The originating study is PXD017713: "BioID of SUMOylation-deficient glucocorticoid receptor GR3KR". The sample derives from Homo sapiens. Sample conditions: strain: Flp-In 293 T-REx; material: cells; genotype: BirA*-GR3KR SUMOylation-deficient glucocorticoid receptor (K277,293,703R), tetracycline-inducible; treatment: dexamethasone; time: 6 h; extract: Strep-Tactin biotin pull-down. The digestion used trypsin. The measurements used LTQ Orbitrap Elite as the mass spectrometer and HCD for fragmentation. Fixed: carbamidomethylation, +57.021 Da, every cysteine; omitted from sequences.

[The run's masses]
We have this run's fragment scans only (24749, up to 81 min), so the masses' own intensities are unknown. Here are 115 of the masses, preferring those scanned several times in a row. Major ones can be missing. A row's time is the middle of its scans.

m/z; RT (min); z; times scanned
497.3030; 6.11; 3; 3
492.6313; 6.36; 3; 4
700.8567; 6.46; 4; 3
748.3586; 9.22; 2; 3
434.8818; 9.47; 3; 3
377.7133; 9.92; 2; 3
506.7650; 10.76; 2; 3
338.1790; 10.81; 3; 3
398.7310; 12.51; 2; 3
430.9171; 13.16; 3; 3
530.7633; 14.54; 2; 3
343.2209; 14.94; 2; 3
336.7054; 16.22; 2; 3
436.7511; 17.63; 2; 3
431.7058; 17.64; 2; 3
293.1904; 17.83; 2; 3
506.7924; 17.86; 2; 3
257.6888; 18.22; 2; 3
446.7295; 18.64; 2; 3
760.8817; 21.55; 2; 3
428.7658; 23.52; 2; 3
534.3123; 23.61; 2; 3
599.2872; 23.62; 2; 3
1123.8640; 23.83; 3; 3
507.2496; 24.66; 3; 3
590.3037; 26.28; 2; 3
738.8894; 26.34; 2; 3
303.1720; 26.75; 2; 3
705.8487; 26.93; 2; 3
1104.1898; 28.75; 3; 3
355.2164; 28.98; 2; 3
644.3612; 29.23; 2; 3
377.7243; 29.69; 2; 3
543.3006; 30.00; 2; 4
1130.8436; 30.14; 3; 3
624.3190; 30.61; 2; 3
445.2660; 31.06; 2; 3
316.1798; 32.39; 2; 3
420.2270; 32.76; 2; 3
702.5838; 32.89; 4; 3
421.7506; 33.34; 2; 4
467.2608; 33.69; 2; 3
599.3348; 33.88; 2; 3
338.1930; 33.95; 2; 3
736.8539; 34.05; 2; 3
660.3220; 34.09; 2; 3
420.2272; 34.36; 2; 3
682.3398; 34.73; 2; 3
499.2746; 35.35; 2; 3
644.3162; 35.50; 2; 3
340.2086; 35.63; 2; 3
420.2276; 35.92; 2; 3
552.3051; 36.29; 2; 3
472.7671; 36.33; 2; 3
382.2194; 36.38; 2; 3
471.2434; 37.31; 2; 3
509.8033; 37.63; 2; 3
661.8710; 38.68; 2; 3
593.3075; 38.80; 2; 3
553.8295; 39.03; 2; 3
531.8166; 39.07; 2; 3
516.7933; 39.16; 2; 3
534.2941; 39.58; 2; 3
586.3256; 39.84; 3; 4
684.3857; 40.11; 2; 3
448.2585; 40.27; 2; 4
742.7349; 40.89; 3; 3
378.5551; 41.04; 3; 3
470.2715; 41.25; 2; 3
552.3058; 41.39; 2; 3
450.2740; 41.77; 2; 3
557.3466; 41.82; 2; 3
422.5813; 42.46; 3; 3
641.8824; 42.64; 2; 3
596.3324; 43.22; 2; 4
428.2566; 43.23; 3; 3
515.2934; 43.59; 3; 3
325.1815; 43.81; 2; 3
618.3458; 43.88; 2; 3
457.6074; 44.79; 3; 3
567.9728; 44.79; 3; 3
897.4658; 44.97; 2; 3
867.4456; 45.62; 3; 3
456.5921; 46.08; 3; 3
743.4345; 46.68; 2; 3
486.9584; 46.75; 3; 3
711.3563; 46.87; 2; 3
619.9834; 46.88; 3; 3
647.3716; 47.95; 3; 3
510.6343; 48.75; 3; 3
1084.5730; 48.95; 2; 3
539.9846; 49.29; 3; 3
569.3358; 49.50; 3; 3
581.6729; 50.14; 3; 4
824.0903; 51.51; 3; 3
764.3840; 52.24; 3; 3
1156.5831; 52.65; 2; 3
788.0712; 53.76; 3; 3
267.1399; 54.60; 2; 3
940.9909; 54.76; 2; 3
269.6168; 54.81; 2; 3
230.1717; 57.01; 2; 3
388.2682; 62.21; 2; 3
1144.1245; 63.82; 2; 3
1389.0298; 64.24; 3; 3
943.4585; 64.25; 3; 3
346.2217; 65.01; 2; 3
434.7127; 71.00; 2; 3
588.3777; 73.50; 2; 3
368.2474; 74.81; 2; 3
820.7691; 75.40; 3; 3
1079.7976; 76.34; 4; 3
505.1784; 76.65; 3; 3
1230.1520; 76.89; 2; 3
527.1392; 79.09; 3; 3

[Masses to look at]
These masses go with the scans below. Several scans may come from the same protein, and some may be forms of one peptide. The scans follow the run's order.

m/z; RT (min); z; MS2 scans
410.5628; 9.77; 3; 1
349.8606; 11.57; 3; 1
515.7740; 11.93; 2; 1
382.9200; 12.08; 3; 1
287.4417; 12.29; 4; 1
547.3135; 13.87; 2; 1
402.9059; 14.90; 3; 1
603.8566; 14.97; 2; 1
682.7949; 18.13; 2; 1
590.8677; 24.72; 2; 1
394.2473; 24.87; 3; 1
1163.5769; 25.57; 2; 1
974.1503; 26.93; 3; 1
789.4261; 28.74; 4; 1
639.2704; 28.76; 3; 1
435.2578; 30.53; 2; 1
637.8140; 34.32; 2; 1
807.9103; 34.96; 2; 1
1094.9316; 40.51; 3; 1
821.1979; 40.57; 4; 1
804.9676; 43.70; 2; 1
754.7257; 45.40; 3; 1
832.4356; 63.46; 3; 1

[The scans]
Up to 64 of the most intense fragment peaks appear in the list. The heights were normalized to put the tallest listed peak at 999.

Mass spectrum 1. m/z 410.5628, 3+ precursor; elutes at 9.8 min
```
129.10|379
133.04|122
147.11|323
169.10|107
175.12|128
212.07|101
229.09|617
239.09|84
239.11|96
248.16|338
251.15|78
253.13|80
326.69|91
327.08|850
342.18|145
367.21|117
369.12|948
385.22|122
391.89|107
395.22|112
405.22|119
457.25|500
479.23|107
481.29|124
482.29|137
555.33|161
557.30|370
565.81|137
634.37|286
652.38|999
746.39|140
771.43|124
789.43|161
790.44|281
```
Sequence: VNNIHPAVHTK
Reliability: confident, 99%
Protein: Lysine-specific demethylase 6A (KDM6A, O15550) (or a close relative)
Labelled peaks: 652.38 is y6+; 229.09 is NN internal; 129.10 is y1-H2O+; 557.30 is y10-NH3++; 248.16 is y2+; 147.11 is y1+; 634.37 is y6-H2O+; 555.33 is y5+; 789.43 is y7+; 342.18 is NNI internal; 746.39 is b7+; 771.43 is y7-H2O+; 385.22 is y3+; 405.22 is HPAV internal; 367.21 is y3-H2O+; 395.22 is y7++; 479.23 is NNIH internal; 169.10 is PA internal; 239.11 is HT internal; 326.69 is y6++; 251.15 is IH internal

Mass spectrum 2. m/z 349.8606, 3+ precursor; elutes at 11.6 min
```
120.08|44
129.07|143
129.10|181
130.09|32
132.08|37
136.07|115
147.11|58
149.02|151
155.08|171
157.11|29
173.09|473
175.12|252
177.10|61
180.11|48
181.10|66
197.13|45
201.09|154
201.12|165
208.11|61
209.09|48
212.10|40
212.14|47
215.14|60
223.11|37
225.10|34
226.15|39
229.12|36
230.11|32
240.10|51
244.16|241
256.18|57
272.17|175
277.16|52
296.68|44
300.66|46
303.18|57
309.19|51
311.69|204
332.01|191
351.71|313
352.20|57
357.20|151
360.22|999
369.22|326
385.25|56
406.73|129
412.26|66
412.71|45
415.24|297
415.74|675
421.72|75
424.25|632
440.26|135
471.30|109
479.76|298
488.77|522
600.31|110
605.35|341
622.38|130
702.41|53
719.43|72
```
Sequence: AEQPPRPPR
Reliability: confident, 99%
Protein: Ubinuclein-2 (UBN2, Q6ZU65)
Labelled peaks: 360.22 is y6++; 415.74 is y7-NH3++; 424.25 is y7++; 488.77 is y8++; 173.09 is a2+; 605.35 is y5-NH3+; 369.22 is y3+; 351.71 is y6-NH3++; 479.76 is y8-H2O++; 175.12 is y1+; 311.69 is y5++; 272.17 is y2+; 201.09 is b2+; 622.38 is y5+; 719.43 is y6+; 352.20 is y3-NH3+; 303.18 is y5-NH3++; 702.41 is y6-NH3+; 157.11 is y1-H2O+

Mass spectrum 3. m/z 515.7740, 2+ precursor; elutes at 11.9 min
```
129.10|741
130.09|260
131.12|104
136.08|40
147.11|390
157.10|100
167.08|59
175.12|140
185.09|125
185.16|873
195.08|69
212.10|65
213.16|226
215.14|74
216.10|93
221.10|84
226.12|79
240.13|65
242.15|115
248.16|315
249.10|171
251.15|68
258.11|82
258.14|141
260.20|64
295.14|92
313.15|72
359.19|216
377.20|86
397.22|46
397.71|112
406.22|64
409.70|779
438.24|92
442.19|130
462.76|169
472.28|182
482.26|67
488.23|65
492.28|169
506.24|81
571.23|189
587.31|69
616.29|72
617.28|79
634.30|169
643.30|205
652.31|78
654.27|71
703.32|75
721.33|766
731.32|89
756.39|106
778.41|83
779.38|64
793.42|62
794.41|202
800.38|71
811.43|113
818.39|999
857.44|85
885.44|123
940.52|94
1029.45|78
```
Sequence: LVPSQEETK
Reliability: confident, 99%
Protein: Nuclear autoantigenic sperm protein (NASP, P49321)
Labelled peaks: 818.39 is y7+; 185.16 is a2+; 409.70 is y7++; 721.33 is y6+; 129.10 is y1-H2O+; 147.11 is y1+; 248.16 is y2+; 130.09 is y1-NH3+; 213.16 is b2+; 359.19 is y3-H2O+; 571.23 is PSQEE internal; 634.30 is y5+; 442.19 is PSQE internal; 185.09 is PS internal; 157.10 is PS-CO internal; 216.10 is SQ internal; 295.14 is PSQ-H2O internal; 377.20 is y3+; 258.11 is QE internal; 506.24 is y4+; 617.28 is y5-NH3+; 703.32 is y6-H2O+; 313.15 is PSQ internal; 616.29 is y5-H2O+; 800.38 is y7-H2O+; 488.23 is y4-H2O+; 167.08 is PS-H2O internal

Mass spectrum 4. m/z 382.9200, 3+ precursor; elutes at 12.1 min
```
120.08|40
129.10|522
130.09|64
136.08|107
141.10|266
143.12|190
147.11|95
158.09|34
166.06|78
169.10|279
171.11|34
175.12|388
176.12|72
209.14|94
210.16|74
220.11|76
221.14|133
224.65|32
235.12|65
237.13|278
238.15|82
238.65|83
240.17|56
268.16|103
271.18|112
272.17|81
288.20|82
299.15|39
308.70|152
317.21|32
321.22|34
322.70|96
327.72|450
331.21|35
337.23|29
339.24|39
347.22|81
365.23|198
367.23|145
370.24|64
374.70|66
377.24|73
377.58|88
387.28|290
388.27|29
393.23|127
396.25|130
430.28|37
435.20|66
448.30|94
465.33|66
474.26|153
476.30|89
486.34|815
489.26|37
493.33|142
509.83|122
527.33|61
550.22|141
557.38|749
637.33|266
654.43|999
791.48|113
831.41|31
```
Sequence: KKVHPAVVIR
Reliability: confident, 99%
Protein: Large ribosomal subunit protein uL14 (RPL23, P62829)
Labelled peaks: 654.43 is y6+; 486.34 is y4+; 557.38 is y5+; 129.10 is b2++; 327.72 is y6++; 175.12 is y1+; 169.10 is PA internal; 237.13 is VH internal; 141.10 is PA-CO internal; 365.23 is KVH internal; 143.12 is AV-CO internal; 367.23 is PAVV internal; 493.33 is b4+; 396.25 is y7++; 509.83 is y9++; 791.48 is y7+; 271.18 is y2-NH3+; 268.16 is PAV internal; 322.70 is b6-NH3++; 209.14 is VH-CO internal; 476.30 is b4-NH3+; 377.58 is precursor-NH3+++ iso1; 238.65 is b4-NH3++; 288.20 is y2+; 377.24 is precursor-NH3+++; 465.33 is a4+; 235.12 is HP internal; 370.24 is y3-NH3+; 240.17 is b2-NH3+; 339.24 is b3-NH3+; 430.28 is b8++; 331.21 is b6++; 158.09 is y1-NH3+; 171.11 is AV internal

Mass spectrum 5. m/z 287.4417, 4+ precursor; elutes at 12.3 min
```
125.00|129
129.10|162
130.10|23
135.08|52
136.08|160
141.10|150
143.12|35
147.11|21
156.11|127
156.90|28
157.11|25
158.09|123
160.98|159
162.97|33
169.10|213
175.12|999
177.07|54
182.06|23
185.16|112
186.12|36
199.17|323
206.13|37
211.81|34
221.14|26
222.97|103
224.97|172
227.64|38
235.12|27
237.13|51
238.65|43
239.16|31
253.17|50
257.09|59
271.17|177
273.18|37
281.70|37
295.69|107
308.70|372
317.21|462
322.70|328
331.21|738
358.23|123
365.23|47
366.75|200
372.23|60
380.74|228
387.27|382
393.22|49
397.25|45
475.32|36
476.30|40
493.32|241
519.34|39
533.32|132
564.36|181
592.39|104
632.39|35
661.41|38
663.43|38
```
The same neutral mass as scan 4, at another charge and at about the same time. Shared peaks include that scan's b2++, b4+, b6++ and y1+.
Sequence: KKVHPAVVIR
Reliability: confident, 99%
Protein: Large ribosomal subunit protein uL14 (RPL23, P62829)
Labelled peaks: 175.12 is y1+; 331.21 is b6++; 387.27 is y3+; 322.70 is b6-NH3++; 493.32 is b4+; 380.74 is b7++; 169.10 is PA internal; 271.17 is y2-NH3+; 129.10 is b2++; 141.10 is PA-CO internal; 158.09 is y1-NH3+; 295.69 is b5++; 372.23 is b7-NH3++; 237.13 is VH internal; 365.23 is KVH internal; 238.65 is b4-NH3++; 476.30 is b4-NH3+; 661.41 is b6+; 475.32 is b4-H2O+; 235.12 is HP internal; 157.11 is y1-H2O+

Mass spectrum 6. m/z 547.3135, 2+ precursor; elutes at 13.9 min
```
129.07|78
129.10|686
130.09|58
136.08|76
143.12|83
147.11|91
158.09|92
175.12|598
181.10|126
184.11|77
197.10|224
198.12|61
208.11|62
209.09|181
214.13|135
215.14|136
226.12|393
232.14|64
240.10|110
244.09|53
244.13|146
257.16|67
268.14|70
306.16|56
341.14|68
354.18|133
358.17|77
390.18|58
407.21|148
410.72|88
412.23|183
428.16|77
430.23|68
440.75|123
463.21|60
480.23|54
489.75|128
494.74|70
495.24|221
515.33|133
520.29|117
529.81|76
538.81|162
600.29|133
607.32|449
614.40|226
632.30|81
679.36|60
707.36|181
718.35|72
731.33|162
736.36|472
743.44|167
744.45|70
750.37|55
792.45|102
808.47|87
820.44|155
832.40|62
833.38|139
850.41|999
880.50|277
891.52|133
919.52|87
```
Sequence: GRHEVGALVR
Reliability: confident, 99%
Protein: U3 small nucleolar ribonucleoprotein protein IMP4 (IMP4, Q96G21)
Labelled peaks: 175.12 is y1+; 880.50 is y8+; 614.40 is y6+; 197.10 is b2-NH3+; 707.36 is b7+; 743.44 is y7+; 820.44 is b8+; 214.13 is b2+; 354.18 is b7++; 891.52 is a9+; 515.33 is y5+; 440.75 is y8++; 792.45 is a8+; 158.09 is y1-NH3+; 410.72 is b8++; 919.52 is b9+; 257.16 is y2-NH3+; 679.36 is a7+; 463.21 is b4-NH3+; 480.23 is b4+

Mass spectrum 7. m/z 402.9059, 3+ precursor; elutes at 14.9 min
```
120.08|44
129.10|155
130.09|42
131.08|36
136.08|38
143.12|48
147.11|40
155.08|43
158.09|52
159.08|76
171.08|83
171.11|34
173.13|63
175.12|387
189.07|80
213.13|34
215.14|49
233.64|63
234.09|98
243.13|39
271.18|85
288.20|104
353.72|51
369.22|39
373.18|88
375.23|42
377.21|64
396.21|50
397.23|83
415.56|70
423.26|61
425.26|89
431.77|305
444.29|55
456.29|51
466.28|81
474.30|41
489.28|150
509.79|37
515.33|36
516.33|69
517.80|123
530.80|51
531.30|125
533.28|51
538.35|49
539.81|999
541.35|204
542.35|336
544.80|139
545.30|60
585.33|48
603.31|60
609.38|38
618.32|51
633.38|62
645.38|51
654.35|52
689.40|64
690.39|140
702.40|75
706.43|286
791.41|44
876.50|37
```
Sequence: KTDRPALHLR
Reliability: confident, 99%
Protein: Histone-lysine N-methyltransferase 2D (KMT2D, O14686)
Labelled peaks: 539.81 is y9++; 175.12 is y1+; 431.77 is y7++; 706.43 is y6+; 489.28 is y8++; 531.30 is y9-NH3++; 288.20 is y2+; 425.26 is y3+; 373.18 is TDR internal; 271.18 is y2-NH3+; 397.23 is precursor-NH3+++; 423.26 is y7-NH3++; 158.09 is y1-NH3+; 530.80 is y9-H2O++; 353.72 is y6++; 538.35 is y4+; 609.38 is y5+; 213.13 is y3++

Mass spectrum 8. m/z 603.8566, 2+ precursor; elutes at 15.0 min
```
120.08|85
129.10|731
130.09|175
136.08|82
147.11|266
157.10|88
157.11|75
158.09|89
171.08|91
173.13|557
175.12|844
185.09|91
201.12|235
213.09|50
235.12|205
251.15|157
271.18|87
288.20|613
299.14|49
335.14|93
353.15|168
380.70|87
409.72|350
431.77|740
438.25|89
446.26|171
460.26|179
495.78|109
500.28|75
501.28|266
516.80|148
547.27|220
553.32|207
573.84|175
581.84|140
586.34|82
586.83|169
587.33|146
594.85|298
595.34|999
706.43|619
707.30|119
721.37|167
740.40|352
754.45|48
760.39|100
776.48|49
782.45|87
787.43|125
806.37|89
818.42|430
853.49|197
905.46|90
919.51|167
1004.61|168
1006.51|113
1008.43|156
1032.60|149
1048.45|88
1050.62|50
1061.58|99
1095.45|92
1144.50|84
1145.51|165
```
The same neutral mass as scan 7, at another charge and at about the same time. Recurring here: that scan's y1+, y2+, y6+ and y7++.
Sequence: KTDRPALHLR
Reliability: probable, 95%
Protein: Histone-lysine N-methyltransferase 2D (KMT2D, O14686)
Labelled peaks: 595.34 is precursor-NH3++; 175.12 is y1+; 431.77 is y7++; 706.43 is y6+; 288.20 is y2+; 594.85 is precursor-H2O++; 501.28 is b4+; 460.26 is b8++; 919.51 is b8+; 251.15 is LH internal; 1032.60 is b9+; 516.80 is b9++; 1061.58 is y9-NH3+; 158.09 is y1-NH3+; 271.18 is y2-NH3+; 782.45 is b7+; 157.11 is y1-H2O+; 754.45 is a7+

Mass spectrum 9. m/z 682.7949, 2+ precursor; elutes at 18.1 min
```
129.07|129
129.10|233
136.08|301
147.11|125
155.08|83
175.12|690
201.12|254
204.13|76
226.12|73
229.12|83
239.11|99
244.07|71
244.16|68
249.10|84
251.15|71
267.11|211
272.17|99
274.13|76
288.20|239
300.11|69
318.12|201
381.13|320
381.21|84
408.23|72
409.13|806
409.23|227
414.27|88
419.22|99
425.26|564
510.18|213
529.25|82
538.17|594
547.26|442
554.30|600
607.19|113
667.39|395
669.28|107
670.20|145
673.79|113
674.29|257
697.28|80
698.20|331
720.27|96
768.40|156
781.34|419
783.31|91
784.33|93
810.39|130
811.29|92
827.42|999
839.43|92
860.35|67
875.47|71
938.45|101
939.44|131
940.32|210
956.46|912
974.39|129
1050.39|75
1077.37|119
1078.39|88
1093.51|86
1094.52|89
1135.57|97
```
Sequence: [Gln->pyro-Glu]-QCHECIEHIR
Reliability: confident, 99%
Protein: Probable serine carboxypeptidase CPVL (CPVL, Q9H3G5)
Labelled peaks: 827.42 is y6+; 956.46 is y7+; 409.13 is b3+; 175.12 is y1+; 554.30 is y4+; 538.17 is b4+; 425.26 is y3+; 547.26 is y8++; 667.39 is y5+; 698.20 is b5+; 381.13 is a3+; 674.29 is precursor-NH3++; 288.20 is y2+; 510.18 is a4+; 267.11 is HE internal; 940.32 is b7+; 670.20 is a5+; 939.44 is y7-NH3+; 810.39 is y6-NH3+; 673.79 is precursor-H2O++; 938.45 is y7-H2O+; 239.11 is HE-CO internal; 811.29 is b6+; 249.10 is HE-H2O internal; 408.23 is y3-NH3+; 244.07 is a2+; 251.15 is HI internal

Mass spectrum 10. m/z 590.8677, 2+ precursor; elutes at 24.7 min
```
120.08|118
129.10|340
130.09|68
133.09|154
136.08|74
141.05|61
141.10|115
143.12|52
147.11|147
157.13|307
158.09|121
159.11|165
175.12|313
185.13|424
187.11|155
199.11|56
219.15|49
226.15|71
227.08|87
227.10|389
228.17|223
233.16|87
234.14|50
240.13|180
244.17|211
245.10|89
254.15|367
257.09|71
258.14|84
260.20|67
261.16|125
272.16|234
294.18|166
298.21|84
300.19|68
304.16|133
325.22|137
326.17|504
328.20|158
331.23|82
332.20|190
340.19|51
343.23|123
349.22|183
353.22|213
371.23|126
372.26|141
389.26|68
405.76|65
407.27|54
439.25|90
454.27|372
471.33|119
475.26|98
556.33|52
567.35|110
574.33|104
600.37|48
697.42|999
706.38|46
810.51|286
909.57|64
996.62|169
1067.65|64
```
Sequence: LASVLPEVKPK
Reliability: confident, 99%
Protein: Histone-lysine N-methyltransferase 2D (KMT2D, O14686)
Labelled peaks: 697.42 is y6+; 326.17 is PEV internal; 185.13 is b2+; 227.10 is PE internal; 454.27 is PEVK internal; 254.15 is b3-H2O+; 129.10 is y1-H2O+; 157.13 is a2+; 810.51 is y7+; 272.16 is b3+; 228.17 is VK internal; 353.22 is b4-H2O+; 244.17 is y2+; 349.22 is y6++; 240.13 is ASV-H2O internal; 996.62 is y9+; 159.11 is SV-CO internal; 187.11 is SV internal; 147.11 is y1+; 372.26 is y3+; 325.22 is VKP internal; 371.23 is b4+; 343.23 is a4+; 471.33 is y4+; 439.25 is VLPE internal; 258.14 is ASV internal; 226.15 is y2-H2O+; 130.09 is y1-NH3+; 300.19 is SVL internal; 405.76 is y7++; 1067.65 is y10+; 909.57 is y8+; 199.11 is PE-CO internal; 340.19 is LPE internal; 600.37 is y5+

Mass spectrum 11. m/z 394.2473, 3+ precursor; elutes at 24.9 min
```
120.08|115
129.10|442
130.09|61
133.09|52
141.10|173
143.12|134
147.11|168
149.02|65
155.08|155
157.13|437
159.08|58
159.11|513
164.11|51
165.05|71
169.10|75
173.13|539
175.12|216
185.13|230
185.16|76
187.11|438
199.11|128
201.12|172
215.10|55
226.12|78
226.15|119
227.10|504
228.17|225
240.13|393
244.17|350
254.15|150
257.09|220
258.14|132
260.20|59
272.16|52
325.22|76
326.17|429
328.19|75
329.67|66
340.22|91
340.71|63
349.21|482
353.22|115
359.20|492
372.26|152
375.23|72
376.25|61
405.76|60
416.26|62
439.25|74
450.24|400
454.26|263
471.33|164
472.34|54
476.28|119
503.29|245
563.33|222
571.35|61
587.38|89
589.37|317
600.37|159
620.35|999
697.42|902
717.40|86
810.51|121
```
The same neutral mass as scan 10, in a different charge state and at about the same time. Shared peaks include scan 10's y2+, y3+, y4+, y5+, y6+, y6++, y7+ and y7++.
Sequence: LASVLPEVKPK
Reliability: confident, 99%
Protein: Histone-lysine N-methyltransferase 2D (KMT2D, O14686)
Labelled peaks: 697.42 is y6+; 349.21 is y6++; 129.10 is y1-H2O+; 157.13 is a2+; 326.17 is PEV internal; 240.13 is ASV-H2O internal; 244.17 is y2+; 454.26 is PEVK internal; 185.13 is b2+; 147.11 is y1+; 471.33 is y4+; 600.37 is y5+; 372.26 is y3+; 254.15 is b3-H2O+; 258.14 is ASV internal; 810.51 is y7+; 226.15 is y2-H2O+; 353.22 is b4-H2O+; 325.22 is VKP internal; 439.25 is VLPE internal; 130.09 is y1-NH3+; 405.76 is y7++; 272.16 is b3+
Likely also present: APGLGAFR, charge 2, m/z 394.72; its peaks: 169.10 is b2+; 175.12 is y1+; 226.12 is b3+; 450.24 is y4+; 563.33 is y5+; 620.35 is y6+; 717.40 is y7+

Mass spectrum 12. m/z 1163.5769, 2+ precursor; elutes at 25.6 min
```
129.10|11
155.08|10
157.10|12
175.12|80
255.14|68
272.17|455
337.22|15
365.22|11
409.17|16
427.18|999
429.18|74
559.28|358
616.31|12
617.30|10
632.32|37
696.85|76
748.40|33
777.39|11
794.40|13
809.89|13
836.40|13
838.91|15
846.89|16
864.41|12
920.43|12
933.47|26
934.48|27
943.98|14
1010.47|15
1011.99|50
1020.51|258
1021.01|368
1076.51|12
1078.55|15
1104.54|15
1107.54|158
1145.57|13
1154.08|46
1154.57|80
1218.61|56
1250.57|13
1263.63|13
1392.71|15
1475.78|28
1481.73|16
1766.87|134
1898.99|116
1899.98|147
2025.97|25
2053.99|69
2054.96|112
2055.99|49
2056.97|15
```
Sequence: GVEPGPLGPEERPPPAADASEPR picked at isotope +1
Reliability: probable, 90%
Protein: Histone-lysine N-methyltransferase 2D (KMT2D, O14686)
Labelled peaks: 272.17 is y2+; 1021.01 is y20++ iso1; 559.28 is y5+; 1020.51 is y20++; 1107.54 is y11+; 1766.87 is b18+; 1154.57 is precursor-NH3++; 175.12 is y1+; 696.85 is y13++; 2053.99 is b21+; 255.14 is y2-NH3+; 1218.61 is b12+; 1011.99 is y20-NH3++; 1154.08 is precursor-H2O++; 632.32 is y12++; 934.48 is y18-H2O++; 933.47 is b10+; 809.89 is y15++; 1263.63 is y12+; 1076.51 is y21-NH3++; 157.10 is b2+; 129.10 is a2+; 365.22 is PGPL internal; 155.08 is PG internal

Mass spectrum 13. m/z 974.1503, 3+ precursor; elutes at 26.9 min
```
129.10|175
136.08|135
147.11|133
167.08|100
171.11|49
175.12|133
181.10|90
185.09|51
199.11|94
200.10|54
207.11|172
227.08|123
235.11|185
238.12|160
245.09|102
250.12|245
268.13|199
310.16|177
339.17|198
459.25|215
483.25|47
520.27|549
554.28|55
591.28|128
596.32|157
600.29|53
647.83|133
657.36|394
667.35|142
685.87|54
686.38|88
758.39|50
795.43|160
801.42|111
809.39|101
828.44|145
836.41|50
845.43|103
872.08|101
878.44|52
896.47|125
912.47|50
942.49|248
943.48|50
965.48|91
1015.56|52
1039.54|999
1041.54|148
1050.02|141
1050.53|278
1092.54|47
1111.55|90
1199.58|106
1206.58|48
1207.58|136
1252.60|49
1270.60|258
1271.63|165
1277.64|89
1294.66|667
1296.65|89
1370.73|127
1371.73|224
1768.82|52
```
Sequence: LQK[Biotin]AQTSTDAPTSAPSAPPSTPTPSAGK
Reliability: probable, 85%
Protein: SURP and G-patch domain-containing protein 1 (SUGP1, Q8IWZ8)
Labelled peaks: 1039.54 is y11+; 1294.66 is y14+; 520.27 is y11++; 657.36 is y7+; 1270.60 is b10+; 942.49 is y10+; 459.25 is y5+; 129.10 is y1-H2O+; 1271.63 is b24-NH3++; 795.43 is b5+; 596.32 is b3+; 667.35 is b4+; 147.11 is y1+; 647.83 is y14++; 591.28 is b9-H2O++; 896.47 is b6+; 1199.58 is b9+; 845.43 is y9+; 167.08 is PS-H2O internal; 199.11 is PT internal; 965.48 is b7-H2O+; 181.10 is PT-H2O internal; 1277.64 is y14-NH3+; 200.10 is AQ internal; 600.29 is b9++; 878.44 is b6-H2O+; 185.09 is PS internal; 758.39 is y8+; 1252.60 is b10-H2O+; 171.11 is PT-CO internal; 483.25 is b7-H2O++

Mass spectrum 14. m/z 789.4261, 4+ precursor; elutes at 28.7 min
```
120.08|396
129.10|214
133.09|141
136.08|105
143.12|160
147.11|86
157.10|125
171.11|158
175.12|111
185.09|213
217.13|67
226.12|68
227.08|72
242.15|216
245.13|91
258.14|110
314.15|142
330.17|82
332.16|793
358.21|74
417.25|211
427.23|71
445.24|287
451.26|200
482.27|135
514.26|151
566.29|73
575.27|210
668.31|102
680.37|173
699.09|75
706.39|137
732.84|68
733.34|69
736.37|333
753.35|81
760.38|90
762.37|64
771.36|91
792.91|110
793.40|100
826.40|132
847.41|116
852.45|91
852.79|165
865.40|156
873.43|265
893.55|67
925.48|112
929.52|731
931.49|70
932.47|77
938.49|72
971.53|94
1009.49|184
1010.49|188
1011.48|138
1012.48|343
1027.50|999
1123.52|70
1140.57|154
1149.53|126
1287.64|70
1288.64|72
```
Sequence: GLAVSGLPPQKPSAPPAPELNNSLHPTPHTK picked at isotope +2
Reliability: probable, 85%
Protein: Histone-lysine N-methyltransferase 2D (KMT2D, O14686)
Labelled peaks: 242.15 is b3+; 129.10 is y1-H2O+; 680.37 is y6+; 852.79 is y24+++ iso1; 143.12 is a2+; 171.11 is b2+; 482.27 is y4+; 925.48 is y17++; 792.91 is y14++; 852.45 is y24+++; 147.11 is y1+

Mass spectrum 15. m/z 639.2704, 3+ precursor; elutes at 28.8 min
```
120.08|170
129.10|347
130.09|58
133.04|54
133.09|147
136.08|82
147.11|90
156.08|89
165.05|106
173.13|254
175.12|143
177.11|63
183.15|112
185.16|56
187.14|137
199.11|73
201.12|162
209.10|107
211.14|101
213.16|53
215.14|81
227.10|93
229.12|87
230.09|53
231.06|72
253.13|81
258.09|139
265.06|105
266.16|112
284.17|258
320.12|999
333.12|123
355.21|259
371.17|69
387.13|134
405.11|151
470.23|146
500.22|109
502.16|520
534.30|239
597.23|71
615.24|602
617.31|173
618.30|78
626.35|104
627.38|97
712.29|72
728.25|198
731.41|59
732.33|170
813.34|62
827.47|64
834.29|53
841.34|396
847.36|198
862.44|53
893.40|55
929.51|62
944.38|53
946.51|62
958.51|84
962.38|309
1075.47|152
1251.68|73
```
Sequence: LPCEDPELDDDFDAHK
Reliability: confident, 98%
Protein: Histone-lysine N-methyltransferase 2D (KMT2D, O14686)
Labelled peaks: 615.24 is b5+; 502.16 is PCED internal; 841.34 is b7+; 129.10 is y1-H2O+; 962.38 is y8+; 355.21 is y3+; 284.17 is y2+; 847.36 is y7+; 728.25 is PCEDPE internal; 732.33 is y6+; 120.08 is immonium F; 1075.47 is y9+; 405.11 is CED internal; 470.23 is y4+; 387.13 is PCE internal; 183.15 is a2+; 266.16 is y2-H2O+; 500.22 is b4+; 211.14 is b2+; 147.11 is y1+; 712.29 is b6+; 597.23 is b5-H2O+; 371.17 is b3+; 813.34 is a7+; 130.09 is y1-NH3+; 133.04 is immonium C(cam); 944.38 is y8-H2O+

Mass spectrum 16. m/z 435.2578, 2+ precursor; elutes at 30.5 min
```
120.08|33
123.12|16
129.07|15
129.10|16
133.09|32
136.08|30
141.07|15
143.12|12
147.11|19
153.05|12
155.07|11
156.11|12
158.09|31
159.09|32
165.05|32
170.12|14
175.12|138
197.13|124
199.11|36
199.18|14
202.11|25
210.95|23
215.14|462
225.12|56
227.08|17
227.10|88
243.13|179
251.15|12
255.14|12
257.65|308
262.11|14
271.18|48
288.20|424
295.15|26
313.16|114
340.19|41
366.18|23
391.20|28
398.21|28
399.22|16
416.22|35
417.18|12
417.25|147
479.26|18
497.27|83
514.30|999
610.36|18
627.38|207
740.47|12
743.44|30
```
Sequence: ELLPEIR
Reliability: confident, 99%
Protein: Nuclear autoantigenic sperm protein (NASP, P49321)
Labelled peaks: 514.30 is y4+; 215.14 is a2+; 288.20 is y2+; 257.65 is y4++; 627.38 is y5+; 243.13 is b2+; 417.25 is y3+; 175.12 is y1+; 227.10 is PE internal; 497.27 is y4-NH3+; 225.12 is b2-H2O+; 271.18 is y2-NH3+; 340.19 is LPE internal; 199.11 is PE-CO internal; 158.09 is y1-NH3+; 610.36 is y5-NH3+; 740.47 is y6+

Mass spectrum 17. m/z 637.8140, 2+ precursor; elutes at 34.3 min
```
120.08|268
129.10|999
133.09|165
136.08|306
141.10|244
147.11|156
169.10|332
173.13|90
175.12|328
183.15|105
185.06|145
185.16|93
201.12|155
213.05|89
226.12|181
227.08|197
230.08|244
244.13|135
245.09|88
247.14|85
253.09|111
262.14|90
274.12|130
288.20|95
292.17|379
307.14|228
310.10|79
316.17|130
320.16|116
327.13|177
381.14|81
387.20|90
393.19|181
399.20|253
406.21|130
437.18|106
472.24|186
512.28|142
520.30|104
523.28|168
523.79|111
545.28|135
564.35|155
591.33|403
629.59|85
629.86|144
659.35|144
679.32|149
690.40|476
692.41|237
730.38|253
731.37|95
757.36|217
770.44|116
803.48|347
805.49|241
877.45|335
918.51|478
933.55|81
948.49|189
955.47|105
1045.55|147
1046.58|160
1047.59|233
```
Sequence: DNPAFAFLHDK
Reliability: confident, 99%
Protein: SURP and G-patch domain-containing protein 1 (SUGP1, Q8IWZ8)
Labelled peaks: 129.10 is y1-H2O+; 877.45 is y7+; 120.08 is immonium F; 399.20 is y3+; 730.38 is y6+; 230.08 is b2+; 948.49 is y8+; 327.13 is b3+; 523.28 is y9++; 147.11 is y1+; 1045.55 is y9+; 659.35 is y5+; 512.28 is y4+; 244.13 is y2-H2O+; 316.17 is PAF internal; 387.20 is PAFA internal; 262.14 is y2+; 213.05 is b2-NH3+; 381.14 is b4-NH3+; 310.10 is b3-NH3+

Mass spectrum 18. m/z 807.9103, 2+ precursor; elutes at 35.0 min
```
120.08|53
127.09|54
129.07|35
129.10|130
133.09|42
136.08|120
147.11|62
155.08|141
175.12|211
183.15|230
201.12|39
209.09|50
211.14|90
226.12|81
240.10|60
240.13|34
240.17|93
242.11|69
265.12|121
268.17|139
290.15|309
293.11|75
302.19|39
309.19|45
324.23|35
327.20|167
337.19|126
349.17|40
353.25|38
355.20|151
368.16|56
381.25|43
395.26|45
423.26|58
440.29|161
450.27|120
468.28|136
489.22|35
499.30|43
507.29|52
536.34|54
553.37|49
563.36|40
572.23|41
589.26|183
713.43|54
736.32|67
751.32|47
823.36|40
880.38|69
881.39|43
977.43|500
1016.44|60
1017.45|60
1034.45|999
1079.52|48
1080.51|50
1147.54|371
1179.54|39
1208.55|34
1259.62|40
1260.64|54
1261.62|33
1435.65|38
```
Sequence: LSGPILGPGSFPSDDR
Reliability: confident, 99%
Protein: Histone-lysine N-methyltransferase 2D (KMT2D, O14686)
Labelled peaks: 1034.45 is y10+; 977.43 is y9+; 1147.54 is y11+; 290.15 is y2+; 183.15 is PI-CO internal; 175.12 is y1+; 589.26 is y5+; 327.20 is a4+; 440.29 is a5+; 355.20 is b4+; 155.08 is GP internal; 268.17 is GPI internal; 468.28 is b5+; 337.19 is b4-H2O+; 450.27 is b5-H2O+; 211.14 is PI internal; 242.11 is SGP internal; 880.38 is y8+; 736.32 is y6+; 1017.45 is y10-H2O+ iso1; 1016.44 is y10-H2O+; 127.09 is GP-CO internal; 120.08 is immonium F; 381.25 is GPIL internal; 572.23 is y5-NH3+; 823.36 is y7+; 563.36 is b6-H2O+; 201.12 is b2+; 324.23 is PIL internal; 489.22 is y9++; 240.13 is b3-H2O+

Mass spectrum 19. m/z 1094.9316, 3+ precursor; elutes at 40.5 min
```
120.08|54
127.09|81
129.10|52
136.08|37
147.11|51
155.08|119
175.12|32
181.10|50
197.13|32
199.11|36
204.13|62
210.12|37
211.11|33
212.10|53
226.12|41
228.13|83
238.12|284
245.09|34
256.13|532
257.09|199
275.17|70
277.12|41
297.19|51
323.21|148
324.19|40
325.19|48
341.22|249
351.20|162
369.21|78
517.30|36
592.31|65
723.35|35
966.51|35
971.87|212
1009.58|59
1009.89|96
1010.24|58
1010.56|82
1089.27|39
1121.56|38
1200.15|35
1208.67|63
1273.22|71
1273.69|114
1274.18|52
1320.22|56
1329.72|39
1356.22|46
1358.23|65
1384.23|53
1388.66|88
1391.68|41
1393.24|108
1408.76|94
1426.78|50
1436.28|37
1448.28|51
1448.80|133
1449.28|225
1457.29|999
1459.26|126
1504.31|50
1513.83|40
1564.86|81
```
Sequence: GPTLPTGLELVNRPPSSTELGRPNPLALEAGK picked at isotope +1
Reliability: probable, 90%
Protein: Histone-lysine N-methyltransferase 2D (KMT2D, O14686)
Labelled peaks: 1457.29 is y28++; 256.13 is b3+; 238.12 is b3-H2O+; 341.22 is a4+; 351.20 is b4-H2O+; 155.08 is b2+; 1408.76 is y27++; 228.13 is a3+; 127.09 is a2+; 369.21 is b4+; 275.17 is y3+; 1358.23 is y26++; 1208.67 is y23++; 204.13 is y2+; 1009.58 is y10+; 212.10 is PN internal; 129.10 is y1-H2O+; 147.11 is y1+; 1448.28 is y28-H2O++; 181.10 is PT-H2O internal; 1504.31 is b29++; 325.19 is NPL internal; 1513.83 is y29++; 1329.72 is y25++; 517.30 is y5+; 199.11 is PT internal; 1200.15 is y23-NH3++

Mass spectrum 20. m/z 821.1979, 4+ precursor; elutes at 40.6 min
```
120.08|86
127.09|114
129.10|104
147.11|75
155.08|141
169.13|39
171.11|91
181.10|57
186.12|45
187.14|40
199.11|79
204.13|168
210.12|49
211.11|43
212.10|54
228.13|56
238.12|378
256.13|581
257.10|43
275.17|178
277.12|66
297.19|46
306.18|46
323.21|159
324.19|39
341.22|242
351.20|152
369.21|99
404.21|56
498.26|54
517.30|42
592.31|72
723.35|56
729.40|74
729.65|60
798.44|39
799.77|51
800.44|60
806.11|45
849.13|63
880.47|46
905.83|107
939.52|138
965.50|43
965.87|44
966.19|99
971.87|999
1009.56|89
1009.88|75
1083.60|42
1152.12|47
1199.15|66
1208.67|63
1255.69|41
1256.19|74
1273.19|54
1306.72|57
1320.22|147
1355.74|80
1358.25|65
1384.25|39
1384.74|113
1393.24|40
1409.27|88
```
Sequence: GPTLPTGLELVNRPPSSTELGRPNPLALEAGK
Reliability: probable, 90%
Protein: Histone-lysine N-methyltransferase 2D (KMT2D, O14686)
Labelled peaks: 971.87 is y28+++; 256.13 is b3+; 238.12 is b3-H2O+; 341.22 is a4+; 275.17 is y3+; 204.13 is y2+; 351.20 is b4-H2O+; 155.08 is b2+; 939.52 is y27+++; 127.09 is a2+; 905.83 is y26+++; 129.10 is y1-H2O+; 369.21 is b4+; 171.11 is GL internal; 1009.56 is y10+; 199.11 is PT internal; 147.11 is y1+; 1358.25 is y26++; 849.13 is y24+++; 1208.67 is y23++; 181.10 is PT-H2O internal; 228.13 is a3+; 404.21 is y4+; 498.26 is PTGLE internal; 212.10 is PN internal; 1273.19 is y24++; 1152.12 is y22++; 186.12 is y2-H2O+; 806.11 is y23+++; 965.50 is b19-NH3++; 517.30 is y5+

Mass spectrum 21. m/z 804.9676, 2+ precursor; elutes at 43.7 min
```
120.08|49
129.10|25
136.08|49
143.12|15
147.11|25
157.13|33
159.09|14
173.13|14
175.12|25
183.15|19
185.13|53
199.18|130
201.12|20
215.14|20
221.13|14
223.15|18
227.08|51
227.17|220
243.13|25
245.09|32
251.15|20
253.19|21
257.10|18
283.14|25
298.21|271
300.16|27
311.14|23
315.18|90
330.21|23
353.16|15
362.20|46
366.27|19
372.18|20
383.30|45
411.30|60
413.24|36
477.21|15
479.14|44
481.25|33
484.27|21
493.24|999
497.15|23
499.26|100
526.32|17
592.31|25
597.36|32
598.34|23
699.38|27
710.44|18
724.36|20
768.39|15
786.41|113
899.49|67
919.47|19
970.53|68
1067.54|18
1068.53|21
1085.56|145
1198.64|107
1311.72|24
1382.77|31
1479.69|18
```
Sequence: ILALLDALSTVHSQK
Reliability: confident, 99%
Protein: Ribosome biogenesis protein BMS1 homolog (BMS1, Q14692)
Labelled peaks: 298.21 is b3+; 227.17 is b2+; 1085.56 is y10+; 199.18 is a2+; 786.41 is y7+; 1198.64 is y11+; 499.26 is y4+; 970.53 is y9+; 899.49 is y8+; 411.30 is b4+; 185.13 is LA internal; 362.20 is y3+; 383.30 is a4+; 413.24 is ALLD internal; 157.13 is LA-CO internal; 481.25 is y4-H2O+; 1382.77 is y13+; 699.38 is y6+; 300.16 is LDA internal; 147.11 is y1+; 129.10 is y1-H2O+; 1311.72 is y12+; 1068.53 is y10-NH3+; 201.12 is LS internal; 1067.54 is y10-H2O+; 710.44 is b7+; 768.39 is y7-H2O+; 353.16 is HSQ internal; 173.13 is LS-CO internal

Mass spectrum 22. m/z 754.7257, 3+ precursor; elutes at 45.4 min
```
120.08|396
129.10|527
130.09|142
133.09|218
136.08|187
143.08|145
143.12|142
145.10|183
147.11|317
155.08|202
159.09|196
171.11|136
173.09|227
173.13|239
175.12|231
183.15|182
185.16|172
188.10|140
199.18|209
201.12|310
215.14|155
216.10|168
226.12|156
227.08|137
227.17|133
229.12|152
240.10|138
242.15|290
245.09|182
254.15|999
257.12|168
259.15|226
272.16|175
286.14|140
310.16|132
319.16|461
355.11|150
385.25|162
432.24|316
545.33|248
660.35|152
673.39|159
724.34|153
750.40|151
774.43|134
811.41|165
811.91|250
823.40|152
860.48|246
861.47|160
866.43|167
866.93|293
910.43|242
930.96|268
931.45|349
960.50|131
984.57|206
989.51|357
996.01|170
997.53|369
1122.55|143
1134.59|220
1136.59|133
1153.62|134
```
Sequence: ATVLQQLGWMHHTVDLLGDK
Reliability: confident, 99%
Protein: Lysine-specific demethylase 6A (KDM6A, O15550)
Labelled peaks: 254.15 is b3-H2O+; 129.10 is y1-H2O+; 319.16 is y3+; 997.53 is y9+; 931.45 is y16-NH3++ iso1; 147.11 is y1+; 432.24 is y4+; 201.12 is TV internal; 866.93 is y15-NH3++; 242.15 is LQ internal; 930.96 is y16-NH3++; 545.33 is y5+; 860.48 is y8+; 173.13 is TV-CO internal; 173.09 is b2+; 1134.59 is y10+; 199.18 is LL-CO internal; 155.08 is b2-H2O+; 159.09 is immonium W; 145.10 is a2+; 272.16 is b3+; 996.01 is y17++; 257.12 is QQ internal; 866.43 is y15-H2O++; 811.41 is y14++; 385.25 is b4+; 660.35 is y6+; 229.12 is DL internal; 130.09 is y1-NH3+; 143.12 is LG-CO internal; 286.14 is LGD internal; 171.11 is LG internal; 227.17 is LL internal

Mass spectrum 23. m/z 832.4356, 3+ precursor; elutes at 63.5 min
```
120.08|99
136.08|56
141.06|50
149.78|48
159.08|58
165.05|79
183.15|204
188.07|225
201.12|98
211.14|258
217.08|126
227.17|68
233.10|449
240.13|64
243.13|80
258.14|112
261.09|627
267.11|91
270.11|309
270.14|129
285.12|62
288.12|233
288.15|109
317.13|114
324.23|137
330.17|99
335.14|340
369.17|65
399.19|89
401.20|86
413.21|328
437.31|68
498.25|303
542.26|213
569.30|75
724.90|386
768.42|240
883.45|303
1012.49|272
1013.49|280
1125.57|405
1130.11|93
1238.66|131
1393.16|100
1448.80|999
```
Sequence: MESSLVASELPLLIEDLLEHEK
Reliability: probable, 90%
Protein: Histone-lysine N-methyltransferase 2D (KMT2D, O14686)
Labelled peaks: 1448.80 is y12+; 261.09 is b2+; 233.10 is a2+; 1125.57 is y9+; 724.90 is y12++; 413.21 is y3+; 270.11 is ASE-H2O internal; 883.45 is y7+; 1013.49 is y8+ iso1; 1012.49 is y8+; 211.14 is LP internal; 768.42 is y6+; 288.12 is ASE internal; 542.26 is y4+; 183.15 is LP-CO internal; 324.23 is LPL internal; 1238.66 is y10+; 217.08 is ES internal; 258.14 is y2-H2O+; 330.17 is SEL internal; 201.12 is SL internal; 267.11 is EH internal; 401.20 is ASEL internal; 243.13 is EL internal; 227.17 is LL internal; 437.31 is LPLL internal; 159.08 is AS internal; 141.06 is AS-H2O internal

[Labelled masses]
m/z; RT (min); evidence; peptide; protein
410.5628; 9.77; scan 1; VNNIHPAVHTK; KDM6A (or a close relative)
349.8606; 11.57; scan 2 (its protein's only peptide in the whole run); AEQPPRPPR; UBN2 (rests on one peptide)
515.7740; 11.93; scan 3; LVPSQEETK; NASP
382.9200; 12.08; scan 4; KKVHPAVVIR; RPL23
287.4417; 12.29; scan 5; KKVHPAVVIR; RPL23
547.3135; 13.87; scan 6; GRHEVGALVR; IMP4
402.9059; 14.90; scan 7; KTDRPALHLR; KMT2D
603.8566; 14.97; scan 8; KTDRPALHLR; KMT2D
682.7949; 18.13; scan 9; [Gln->pyro-Glu]-QCHECIEHIR; CPVL
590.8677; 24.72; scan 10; LASVLPEVKPK; KMT2D
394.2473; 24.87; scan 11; LASVLPEVKPK; KMT2D
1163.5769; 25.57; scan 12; GVEPGPLGPEERPPPAADASEPR picked at isotope +1; KMT2D
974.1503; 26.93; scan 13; LQK[Biotin]AQTSTDAPTSAPSAPPSTPTPSAGK; SUGP1
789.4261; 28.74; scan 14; GLAVSGLPPQKPSAPPAPELNNSLHPTPHTK picked at isotope +2; KMT2D
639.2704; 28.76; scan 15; LPCEDPELDDDFDAHK; KMT2D
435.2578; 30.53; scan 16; ELLPEIR; NASP
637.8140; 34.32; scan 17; DNPAFAFLHDK; SUGP1
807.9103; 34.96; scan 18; LSGPILGPGSFPSDDR; KMT2D
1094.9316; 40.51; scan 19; GPTLPTGLELVNRPPSSTELGRPNPLALEAGK picked at isotope +1; KMT2D
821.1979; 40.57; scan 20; GPTLPTGLELVNRPPSSTELGRPNPLALEAGK; KMT2D
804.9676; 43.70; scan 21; ILALLDALSTVHSQK; BMS1
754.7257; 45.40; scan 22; ATVLQQLGWMHHTVDLLGDK; KDM6A
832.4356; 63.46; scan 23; MESSLVASELPLLIEDLLEHEK; KMT2D

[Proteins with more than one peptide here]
- Scans 1 and 22: 2 peptides of Lysine-specific demethylase 6A (KDM6A, O15550). These scans cover residues 243-262 and 800-810 of its 1401 residues. 1 of the peptides could also come from a close relative.
- Scans 3 and 16: 2 peptides of Nuclear autoantigenic sperm protein (NASP, P49321). These scans cover residues 418-426 and 644-650 of its 788 residues.
- Scans 7, 8, 10, 11, 12, 14, 15, 18, 19, 20 and 23: 8 peptides of Histone-lysine N-methyltransferase 2D (KMT2D, O14686). These scans cover residues 2096-2105, 2756-2771, 2923-3001, 3088-3121 and 3236-3257 of its 5537 residues.
- Scans 13 and 17: 2 peptides of SURP and G-patch domain-containing protein 1 (SUGP1, Q8IWZ8). These scans cover residues 96-123 and 216-226 of its 645 residues.